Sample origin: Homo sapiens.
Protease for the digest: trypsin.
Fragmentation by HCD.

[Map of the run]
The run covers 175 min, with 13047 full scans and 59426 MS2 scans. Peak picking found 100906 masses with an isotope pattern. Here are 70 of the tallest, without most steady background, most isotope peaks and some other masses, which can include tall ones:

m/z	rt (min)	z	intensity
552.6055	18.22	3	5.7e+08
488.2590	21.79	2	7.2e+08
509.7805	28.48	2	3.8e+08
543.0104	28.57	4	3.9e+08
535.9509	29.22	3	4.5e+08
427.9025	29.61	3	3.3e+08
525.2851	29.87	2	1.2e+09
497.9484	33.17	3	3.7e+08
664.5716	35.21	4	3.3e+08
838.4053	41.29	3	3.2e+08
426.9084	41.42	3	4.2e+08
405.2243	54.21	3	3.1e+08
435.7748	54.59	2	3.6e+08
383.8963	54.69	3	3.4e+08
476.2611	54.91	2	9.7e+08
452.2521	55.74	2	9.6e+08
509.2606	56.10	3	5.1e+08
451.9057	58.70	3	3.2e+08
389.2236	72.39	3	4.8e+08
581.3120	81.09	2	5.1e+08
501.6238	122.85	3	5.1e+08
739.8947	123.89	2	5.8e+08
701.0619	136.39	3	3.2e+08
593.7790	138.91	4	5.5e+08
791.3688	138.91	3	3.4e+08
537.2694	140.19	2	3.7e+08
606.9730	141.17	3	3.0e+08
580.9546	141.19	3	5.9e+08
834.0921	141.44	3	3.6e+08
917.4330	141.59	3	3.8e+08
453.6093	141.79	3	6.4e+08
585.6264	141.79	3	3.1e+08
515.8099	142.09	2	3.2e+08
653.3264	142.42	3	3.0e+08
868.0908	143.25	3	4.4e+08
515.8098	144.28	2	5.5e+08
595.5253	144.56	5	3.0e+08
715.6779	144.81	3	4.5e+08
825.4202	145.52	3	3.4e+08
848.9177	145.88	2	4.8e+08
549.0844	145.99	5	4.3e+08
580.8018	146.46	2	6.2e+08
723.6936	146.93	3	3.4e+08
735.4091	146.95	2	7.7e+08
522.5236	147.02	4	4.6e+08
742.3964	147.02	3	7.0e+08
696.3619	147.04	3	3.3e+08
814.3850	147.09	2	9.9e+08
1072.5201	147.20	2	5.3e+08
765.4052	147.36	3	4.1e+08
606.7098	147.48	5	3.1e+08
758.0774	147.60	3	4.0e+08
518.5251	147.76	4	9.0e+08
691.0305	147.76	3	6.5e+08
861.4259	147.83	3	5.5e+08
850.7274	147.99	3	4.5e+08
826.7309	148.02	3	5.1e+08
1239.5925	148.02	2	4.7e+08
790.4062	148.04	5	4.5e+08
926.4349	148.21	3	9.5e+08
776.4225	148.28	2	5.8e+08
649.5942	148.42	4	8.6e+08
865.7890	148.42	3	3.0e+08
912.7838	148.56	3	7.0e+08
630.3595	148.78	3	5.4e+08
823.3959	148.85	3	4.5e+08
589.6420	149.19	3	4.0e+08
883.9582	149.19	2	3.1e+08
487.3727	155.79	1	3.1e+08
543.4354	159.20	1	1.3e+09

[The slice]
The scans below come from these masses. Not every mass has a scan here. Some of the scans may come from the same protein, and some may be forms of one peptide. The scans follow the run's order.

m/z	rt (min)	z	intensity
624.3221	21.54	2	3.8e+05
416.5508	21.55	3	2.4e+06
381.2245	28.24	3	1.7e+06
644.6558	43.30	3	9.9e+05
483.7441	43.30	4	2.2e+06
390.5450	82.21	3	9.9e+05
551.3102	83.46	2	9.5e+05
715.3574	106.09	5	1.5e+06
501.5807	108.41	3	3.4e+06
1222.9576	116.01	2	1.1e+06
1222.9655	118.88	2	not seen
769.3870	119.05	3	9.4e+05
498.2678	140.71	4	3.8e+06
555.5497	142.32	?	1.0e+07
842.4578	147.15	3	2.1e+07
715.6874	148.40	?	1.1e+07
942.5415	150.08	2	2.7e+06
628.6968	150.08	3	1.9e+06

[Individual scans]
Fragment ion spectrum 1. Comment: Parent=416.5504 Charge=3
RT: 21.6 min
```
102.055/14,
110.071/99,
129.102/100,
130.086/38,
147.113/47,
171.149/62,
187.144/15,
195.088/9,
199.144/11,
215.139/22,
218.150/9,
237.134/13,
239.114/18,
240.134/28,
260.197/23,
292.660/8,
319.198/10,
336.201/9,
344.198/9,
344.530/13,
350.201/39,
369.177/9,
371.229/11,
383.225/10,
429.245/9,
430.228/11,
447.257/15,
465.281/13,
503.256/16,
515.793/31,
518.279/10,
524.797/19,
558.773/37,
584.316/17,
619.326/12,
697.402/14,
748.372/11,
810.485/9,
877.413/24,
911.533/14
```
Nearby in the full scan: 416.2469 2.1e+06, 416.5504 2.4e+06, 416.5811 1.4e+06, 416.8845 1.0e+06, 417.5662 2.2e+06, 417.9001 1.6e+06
Rank 1: LEKEETEELK (confidence 99%)
Peaks accounted for:
mz,ion
102.055,imm. E
129.102,y1-H2O
130.086,y1-NH3
147.113,y1
215.139,a2
260.197,y2
371.229,b3
503.256,y8++
518.279,y4
558.773,y9-H2O++
619.326,y5
748.372,y6
877.413,y7

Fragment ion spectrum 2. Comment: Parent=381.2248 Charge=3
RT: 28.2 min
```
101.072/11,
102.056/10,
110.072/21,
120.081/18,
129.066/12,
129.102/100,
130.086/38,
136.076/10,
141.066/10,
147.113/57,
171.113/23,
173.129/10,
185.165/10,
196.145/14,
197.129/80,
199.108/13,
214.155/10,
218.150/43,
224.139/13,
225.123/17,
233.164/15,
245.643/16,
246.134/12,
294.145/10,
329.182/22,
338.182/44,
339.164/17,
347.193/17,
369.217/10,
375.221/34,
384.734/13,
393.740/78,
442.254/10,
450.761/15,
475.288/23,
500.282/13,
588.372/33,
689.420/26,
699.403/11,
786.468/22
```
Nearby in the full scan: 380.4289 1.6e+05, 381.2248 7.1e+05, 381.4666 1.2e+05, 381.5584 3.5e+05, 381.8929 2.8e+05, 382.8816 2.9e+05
Rank 1: QLNPTLKEAK (confidence 99%)
Peaks accounted for:
mz,ion
101.072,a1
102.056,imm. E
129.102,y1-H2O
130.086,y1-NH3
147.113,y1
171.113,internal PT-CO
199.108,internal PT
214.155,a2
218.150,y2
224.139,b2-H2O
225.123,b2-NH3
329.182,y3-H2O
338.182,b3-H2O
339.164,b3-NH3
347.193,y3
375.221,precursor-H2O+++
384.734,y7-H2O++
393.740,y7++
450.761,y8++
475.288,y4
588.372,y5
689.420,y6
786.468,y7

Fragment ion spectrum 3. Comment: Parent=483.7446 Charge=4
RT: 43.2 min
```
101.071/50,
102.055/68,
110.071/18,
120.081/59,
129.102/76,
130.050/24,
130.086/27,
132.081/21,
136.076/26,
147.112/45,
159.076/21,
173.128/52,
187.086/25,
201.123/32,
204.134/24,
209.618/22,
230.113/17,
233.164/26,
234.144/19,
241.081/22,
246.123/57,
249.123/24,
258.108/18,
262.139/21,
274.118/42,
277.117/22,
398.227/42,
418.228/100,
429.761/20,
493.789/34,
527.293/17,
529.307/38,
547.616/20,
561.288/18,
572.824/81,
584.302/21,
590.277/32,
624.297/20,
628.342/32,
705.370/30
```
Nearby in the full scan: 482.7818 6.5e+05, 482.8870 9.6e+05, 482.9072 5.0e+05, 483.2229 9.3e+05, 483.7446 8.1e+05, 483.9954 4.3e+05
Rank 1: SWQEEQSAQAQRLKDK (confidence 90%)
Peaks accounted for:
mz,ion
101.071,imm. Q
102.055,imm. E
129.102,y1-H2O
130.086,y1-NH3
147.112,y1
246.123,a2
262.139,y2
274.118,b2
429.761,y7++
493.789,y8++
529.307,y9++
572.824,y10++
628.342,y11-NH3++

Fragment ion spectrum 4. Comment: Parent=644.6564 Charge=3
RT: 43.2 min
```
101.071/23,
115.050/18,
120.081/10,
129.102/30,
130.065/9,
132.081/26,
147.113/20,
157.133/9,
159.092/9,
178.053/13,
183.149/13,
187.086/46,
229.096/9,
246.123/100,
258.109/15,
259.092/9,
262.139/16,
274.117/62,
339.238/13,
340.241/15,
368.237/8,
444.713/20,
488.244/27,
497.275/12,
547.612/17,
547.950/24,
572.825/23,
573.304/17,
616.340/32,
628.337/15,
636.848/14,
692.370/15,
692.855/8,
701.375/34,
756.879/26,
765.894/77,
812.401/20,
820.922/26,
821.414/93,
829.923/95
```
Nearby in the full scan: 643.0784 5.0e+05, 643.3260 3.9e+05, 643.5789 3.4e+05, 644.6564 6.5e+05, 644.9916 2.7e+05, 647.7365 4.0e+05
Same neutral mass as scan 3, in a different charge state and at about the same time. Shared peaks include that scan's b2, y1, y2 and y10++.
Rank 1: SWQEEQSAQAQRLKDK (confidence 90%)
Peaks accounted for:
mz,ion
101.071,imm. Q
129.102,y1-H2O
147.113,y1
159.092,imm. W
246.123,a2
258.109,internal QE
259.092,internal EE
262.139,y2
274.117,b2
572.825,y10++
628.337,y11-NH3++
636.848,y11++
692.370,y12-H2O++
692.855,y12-NH3++
701.375,y12++
765.894,y13++
820.922,y14-H2O++
821.414,y14-NH3++
829.923,y14++

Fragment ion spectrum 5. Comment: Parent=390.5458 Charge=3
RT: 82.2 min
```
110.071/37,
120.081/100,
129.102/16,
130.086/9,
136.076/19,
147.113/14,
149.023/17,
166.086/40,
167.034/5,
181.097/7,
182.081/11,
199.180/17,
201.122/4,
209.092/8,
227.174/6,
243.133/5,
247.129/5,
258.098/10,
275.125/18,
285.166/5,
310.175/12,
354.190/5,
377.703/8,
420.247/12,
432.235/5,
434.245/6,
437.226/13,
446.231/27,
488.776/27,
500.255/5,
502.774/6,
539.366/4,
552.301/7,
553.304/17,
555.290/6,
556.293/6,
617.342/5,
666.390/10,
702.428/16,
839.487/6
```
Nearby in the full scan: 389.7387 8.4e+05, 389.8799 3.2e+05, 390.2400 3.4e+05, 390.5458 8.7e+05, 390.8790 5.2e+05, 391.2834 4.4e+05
Rank 1: HHYLRPSLF (confidence 95%)
Peaks accounted for:
mz,ion
110.071,imm. H
120.081,imm. F
136.076,imm. Y
166.086,y1
201.122,internal SL
247.129,a2
275.125,b2
354.190,b5++
437.226,b7-H2O++
446.231,b7++
502.774,b8++

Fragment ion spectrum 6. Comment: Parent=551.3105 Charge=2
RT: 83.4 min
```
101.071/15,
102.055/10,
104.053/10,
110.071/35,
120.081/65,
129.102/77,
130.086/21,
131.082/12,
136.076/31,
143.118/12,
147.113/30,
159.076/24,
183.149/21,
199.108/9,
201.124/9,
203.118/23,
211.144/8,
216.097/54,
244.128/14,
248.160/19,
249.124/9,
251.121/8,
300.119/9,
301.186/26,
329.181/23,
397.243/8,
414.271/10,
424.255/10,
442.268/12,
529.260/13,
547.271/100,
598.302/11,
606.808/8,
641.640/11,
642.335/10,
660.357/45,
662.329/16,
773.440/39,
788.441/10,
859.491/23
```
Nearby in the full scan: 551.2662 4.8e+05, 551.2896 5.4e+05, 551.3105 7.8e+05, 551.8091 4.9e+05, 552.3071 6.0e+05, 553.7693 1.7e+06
Rank 1: TGGLLLPSDTK (confidence 99%)
Peaks accounted for:
mz,ion
129.102,y1-H2O
130.086,y1-NH3
131.082,a2
147.113,y1
159.076,b2
183.149,internal LP-CO
211.144,internal LP
216.097,b3
248.160,y2
300.119,internal PSD
301.186,a4
329.181,b4
414.271,a5
424.255,b5-H2O
442.268,b5
529.260,y5-H2O
547.271,y5
660.357,y6
773.440,y7

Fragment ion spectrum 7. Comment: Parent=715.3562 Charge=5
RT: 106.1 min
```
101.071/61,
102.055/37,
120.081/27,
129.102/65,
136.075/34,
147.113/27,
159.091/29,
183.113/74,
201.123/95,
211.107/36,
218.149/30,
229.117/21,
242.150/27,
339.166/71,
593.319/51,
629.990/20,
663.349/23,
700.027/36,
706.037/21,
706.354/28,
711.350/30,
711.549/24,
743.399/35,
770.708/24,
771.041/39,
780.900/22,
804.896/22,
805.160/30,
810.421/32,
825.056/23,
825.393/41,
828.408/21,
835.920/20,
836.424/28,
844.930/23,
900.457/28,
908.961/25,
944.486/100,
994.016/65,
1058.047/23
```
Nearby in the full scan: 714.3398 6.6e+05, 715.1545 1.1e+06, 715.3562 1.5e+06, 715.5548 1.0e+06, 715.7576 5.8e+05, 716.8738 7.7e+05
Rank 1: EVQADKEQSEAELQVAQQENHHLNLDLKEAK at M+1 (confidence 85%)
Peaks accounted for:
mz,ion
101.071,imm. Q
102.055,a1
129.102,y1-H2O
147.113,y1
201.123,a2
211.107,b2-H2O
218.149,y2
229.117,b2
242.150,internal LQ
339.166,b3-H2O
629.990,y16+++
711.549,precursor-H2O^5
743.399,y19+++
780.900,y13++
835.920,y14-H2O++
836.424,y14-NH3++
844.930,y14++
900.457,y15-NH3++
908.961,y15++
944.486,y16++
994.016,y17++
1058.047,y18++

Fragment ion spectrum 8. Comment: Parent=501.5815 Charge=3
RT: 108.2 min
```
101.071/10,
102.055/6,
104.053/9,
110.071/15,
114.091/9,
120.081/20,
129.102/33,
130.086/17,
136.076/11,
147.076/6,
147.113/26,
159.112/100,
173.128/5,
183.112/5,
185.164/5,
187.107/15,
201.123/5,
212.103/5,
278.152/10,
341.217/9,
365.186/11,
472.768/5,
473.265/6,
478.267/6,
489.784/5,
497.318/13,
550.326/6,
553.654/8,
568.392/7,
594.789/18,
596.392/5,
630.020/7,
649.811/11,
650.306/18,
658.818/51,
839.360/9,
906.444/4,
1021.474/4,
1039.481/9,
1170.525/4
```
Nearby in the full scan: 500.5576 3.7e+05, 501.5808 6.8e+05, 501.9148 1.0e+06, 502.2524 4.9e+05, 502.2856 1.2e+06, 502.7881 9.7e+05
Rank 1: SVQYRDFELSMK (confidence 99%)
Peaks accounted for:
mz,ion
101.071,imm. Q
102.055,imm. E
104.053,imm. M
120.081,imm. F
129.102,y1-H2O
130.086,y1-NH3
136.076,imm. Y
147.113,y1
159.112,a2
173.128,internal LS-CO
183.112,internal LS-H2O
187.107,b2
201.123,internal LS
278.152,y2
365.186,y3
478.267,y4
594.789,y9++
649.811,y10-H2O++
650.306,y10-NH3++
658.818,y10++

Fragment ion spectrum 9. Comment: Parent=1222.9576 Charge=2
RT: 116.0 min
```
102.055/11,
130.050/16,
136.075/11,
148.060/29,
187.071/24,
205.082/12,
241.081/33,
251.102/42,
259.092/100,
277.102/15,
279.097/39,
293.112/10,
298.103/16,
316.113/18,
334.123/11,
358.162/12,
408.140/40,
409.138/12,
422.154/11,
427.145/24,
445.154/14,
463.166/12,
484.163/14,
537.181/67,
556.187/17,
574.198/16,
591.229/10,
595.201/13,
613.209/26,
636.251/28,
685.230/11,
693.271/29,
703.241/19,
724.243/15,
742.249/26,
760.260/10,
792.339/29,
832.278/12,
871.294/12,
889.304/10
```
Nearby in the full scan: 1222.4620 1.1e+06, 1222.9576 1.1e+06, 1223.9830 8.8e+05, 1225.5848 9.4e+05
Rank 1: EEEEGEEGEEEGDDKDDYWR (confidence 70%)
Peaks accounted for:
mz,ion
102.055,a1
136.075,imm. Y
241.081,b2-H2O
259.092,b2
298.103,internal EEG-H2O
316.113,internal EEG
445.154,internal EEEG
556.187,b5-H2O
574.198,b5
685.230,b6-H2O
703.241,b6
832.278,b7
871.294,b8-H2O
889.304,b8

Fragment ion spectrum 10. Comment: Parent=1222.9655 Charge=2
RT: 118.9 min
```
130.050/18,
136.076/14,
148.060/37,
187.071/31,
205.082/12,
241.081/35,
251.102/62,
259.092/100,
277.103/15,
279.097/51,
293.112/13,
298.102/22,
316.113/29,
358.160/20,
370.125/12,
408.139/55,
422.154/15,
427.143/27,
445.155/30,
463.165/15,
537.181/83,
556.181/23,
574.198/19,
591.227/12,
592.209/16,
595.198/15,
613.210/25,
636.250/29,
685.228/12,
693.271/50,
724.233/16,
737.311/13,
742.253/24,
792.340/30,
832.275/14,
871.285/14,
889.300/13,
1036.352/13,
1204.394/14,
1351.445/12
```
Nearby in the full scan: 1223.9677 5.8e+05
Rank 1: EEEEGEEGEEEGDDKDDYWR (confidence 50%)
Peaks accounted for:
mz,ion
136.076,imm. Y
241.081,b2-H2O
259.092,b2
298.102,internal EEG-H2O
316.113,internal EEG
370.125,b3-H2O
445.155,internal EEEG
556.181,b5-H2O
574.198,b5
685.228,b6-H2O
832.275,b7
871.285,b8-H2O
889.300,b8

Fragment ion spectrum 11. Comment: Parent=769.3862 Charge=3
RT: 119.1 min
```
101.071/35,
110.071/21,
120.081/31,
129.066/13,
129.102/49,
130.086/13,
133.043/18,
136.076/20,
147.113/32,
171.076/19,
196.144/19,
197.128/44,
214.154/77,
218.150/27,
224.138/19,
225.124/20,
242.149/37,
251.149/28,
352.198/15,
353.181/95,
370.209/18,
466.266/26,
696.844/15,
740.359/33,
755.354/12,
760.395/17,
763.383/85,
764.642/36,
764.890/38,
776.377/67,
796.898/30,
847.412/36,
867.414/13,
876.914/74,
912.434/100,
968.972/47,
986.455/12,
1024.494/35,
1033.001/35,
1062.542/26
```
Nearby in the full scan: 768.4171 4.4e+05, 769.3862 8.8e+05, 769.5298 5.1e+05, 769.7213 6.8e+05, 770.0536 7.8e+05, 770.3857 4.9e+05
Rank 1: QIQLAC[Carbamidomethyl]LSC[Carbamidomethyl]GLSKAPSSSAEAK (confidence 99%)
Peaks accounted for:
mz,ion
101.071,a1
129.102,y1-H2O
130.086,y1-NH3
133.043,imm. C(cam)
147.113,y1
214.154,a2
218.150,y2
224.138,b2-H2O
225.124,b2-NH3
242.149,b2
352.198,b3-H2O
353.181,b3-NH3
370.209,b3
466.266,b4-NH3
696.844,y14++
740.359,y15++
763.383,precursor-H2O+++
776.377,y8
796.898,y16++
847.412,y9
876.914,y17++
912.434,y18++
968.972,y19++
1024.494,y20-NH3++
1033.001,y20++
1062.542,y11

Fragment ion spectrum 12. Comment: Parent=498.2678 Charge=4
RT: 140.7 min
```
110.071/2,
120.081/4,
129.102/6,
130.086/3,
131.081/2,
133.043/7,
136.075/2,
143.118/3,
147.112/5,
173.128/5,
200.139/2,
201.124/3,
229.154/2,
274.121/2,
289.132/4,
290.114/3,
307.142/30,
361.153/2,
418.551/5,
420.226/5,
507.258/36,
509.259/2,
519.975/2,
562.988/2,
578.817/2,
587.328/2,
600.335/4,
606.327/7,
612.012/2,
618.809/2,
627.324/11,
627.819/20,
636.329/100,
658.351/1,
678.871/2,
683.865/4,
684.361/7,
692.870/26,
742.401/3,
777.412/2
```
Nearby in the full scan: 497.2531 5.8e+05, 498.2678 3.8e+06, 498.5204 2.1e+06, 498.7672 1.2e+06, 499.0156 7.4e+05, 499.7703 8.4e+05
Rank 1: QIRLC[Carbamidomethyl]RELSDLVSIC[Carbamidomethyl]K (confidence 90%)
Peaks accounted for:
mz,ion
129.102,y1-H2O
130.086,y1-NH3
133.043,imm. C(cam)
147.112,y1
173.128,internal LS-CO
201.124,internal LS
274.121,internal LC[Carbamidomethyl]
289.132,y2-H2O
290.114,y2-NH3
307.142,y2
361.153,internal SIC[Carbamidomethyl]
420.226,y3
507.258,y4
578.817,b9++
606.327,y5
627.324,b10-H2O++
627.819,b10-NH3++
636.329,b10++
683.865,b11-H2O++
684.361,b11-NH3++
692.870,b11++
742.401,b12++
777.412,b13-NH3++

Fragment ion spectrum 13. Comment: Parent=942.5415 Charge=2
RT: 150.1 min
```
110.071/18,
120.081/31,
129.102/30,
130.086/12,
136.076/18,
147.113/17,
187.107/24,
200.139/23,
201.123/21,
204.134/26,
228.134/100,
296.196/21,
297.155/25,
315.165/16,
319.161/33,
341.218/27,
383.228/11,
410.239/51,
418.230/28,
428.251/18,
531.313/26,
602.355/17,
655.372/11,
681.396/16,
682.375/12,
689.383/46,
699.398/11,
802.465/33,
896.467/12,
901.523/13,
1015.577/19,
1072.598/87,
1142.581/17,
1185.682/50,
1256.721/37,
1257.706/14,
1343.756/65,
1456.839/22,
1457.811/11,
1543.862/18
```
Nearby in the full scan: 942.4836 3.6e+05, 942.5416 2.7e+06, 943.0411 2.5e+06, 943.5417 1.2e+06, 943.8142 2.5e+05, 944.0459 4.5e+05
Rank 1: INLSLSALGNVISALVDGK (confidence 99%)
Peaks accounted for:
mz,ion
129.102,y1-H2O
130.086,y1-NH3
147.113,y1
187.107,y2-NH3
200.139,a2
201.123,internal LS
204.134,y2
228.134,b2
297.155,internal NLS-H2O
315.165,internal NLS
319.161,y3
341.218,b3
410.239,b4-H2O
418.230,y4
428.251,b4
531.313,y5
602.355,y6
681.396,b7-H2O
682.375,b7-NH3
689.383,y7
699.398,b7
802.465,y8
1015.577,y10
1072.598,y11
1185.682,y12
1256.721,y13
1343.756,y14
1456.839,y15
1543.862,y16

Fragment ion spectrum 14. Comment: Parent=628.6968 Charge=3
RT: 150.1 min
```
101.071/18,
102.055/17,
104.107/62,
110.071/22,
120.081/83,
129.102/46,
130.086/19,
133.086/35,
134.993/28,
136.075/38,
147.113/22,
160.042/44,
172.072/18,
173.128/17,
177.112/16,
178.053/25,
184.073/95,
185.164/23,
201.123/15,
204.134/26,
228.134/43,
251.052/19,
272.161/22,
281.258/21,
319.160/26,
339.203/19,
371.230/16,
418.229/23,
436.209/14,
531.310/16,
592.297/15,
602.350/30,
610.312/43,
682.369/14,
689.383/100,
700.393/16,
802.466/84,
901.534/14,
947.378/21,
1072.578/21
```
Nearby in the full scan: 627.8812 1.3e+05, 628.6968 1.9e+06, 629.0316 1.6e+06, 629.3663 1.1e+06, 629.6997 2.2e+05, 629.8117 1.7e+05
The same neutral mass as scan 13, in a different charge state and at about the same time. The peaks in common include that scan's y1, y2, y3, y4, y5, y6, y7 and y8.
Rank 1: INLSLSALGNVISALVDGK (confidence 99%)
Peaks accounted for:
mz,ion
129.102,y1-H2O
130.086,y1-NH3
147.113,y1
204.134,y2
228.134,b2
272.161,internal LSA
319.160,y3
371.230,internal VISA
418.229,y4
531.310,y5
602.350,y6
682.369,b7-NH3
689.383,y7
802.466,y8
901.534,y9

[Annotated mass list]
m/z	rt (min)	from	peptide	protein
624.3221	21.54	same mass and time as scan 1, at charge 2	LEKEETEELK	XRCC6
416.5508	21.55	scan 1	LEKEETEELK	XRCC6
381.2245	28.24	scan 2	QLNPTLKEAK	PLCL1
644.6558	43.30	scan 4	SWQEEQSAQAQRLKDK	CALCOCO1
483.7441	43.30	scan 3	SWQEEQSAQAQRLKDK	CALCOCO1
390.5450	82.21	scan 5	HHYLRPSLF	XRCC6
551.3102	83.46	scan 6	TGGLLLPSDTK	XRCC6
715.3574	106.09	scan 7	EVQADKEQSEAELQVAQQENHHLNLDLKEAK at M+1	CALCOCO1
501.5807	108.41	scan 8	SVQYRDFELSMK	PLCL1
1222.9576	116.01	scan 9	EEEEGEEGEEEGDDKDDYWR (uncertain)	KIF3B, if the peptide is right
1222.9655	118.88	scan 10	EEEEGEEGEEEGDDKDDYWR (uncertain)	KIF3B, if the peptide is right
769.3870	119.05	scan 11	QIQLAC[Carbamidomethyl]LSC[Carbamidomethyl]GLSKAPSSSAEAK	PLCL1
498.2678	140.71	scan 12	QIRLC[Carbamidomethyl]RELSDLVSIC[Carbamidomethyl]K	PLCL1
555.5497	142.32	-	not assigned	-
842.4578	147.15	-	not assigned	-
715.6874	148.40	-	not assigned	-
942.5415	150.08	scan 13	INLSLSALGNVISALVDGK	KIF3B
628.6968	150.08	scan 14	INLSLSALGNVISALVDGK	KIF3B

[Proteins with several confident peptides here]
- Scans 1, 5 and 6: 3 peptides of X-ray repair cross-complementing protein 6 (XRCC6, P12956). These scans cover residues 307-317, 329-338 and 359-367 of its 609 residues.
- Scans 2, 8, 11 and 12: 4 peptides of Inactive phospholipase C-like protein 1 (PLCL1, Q15111). These scans cover residues 270-279, 578-605 and 1054-1075 of its 1095 residues.
- Scans 3, 4 and 7: 2 peptides of Calcium-binding and coiled-coil domain-containing protein 1 (CALCOCO1, Q9P1Z2). These scans cover residues 274-320 of its 691 residues.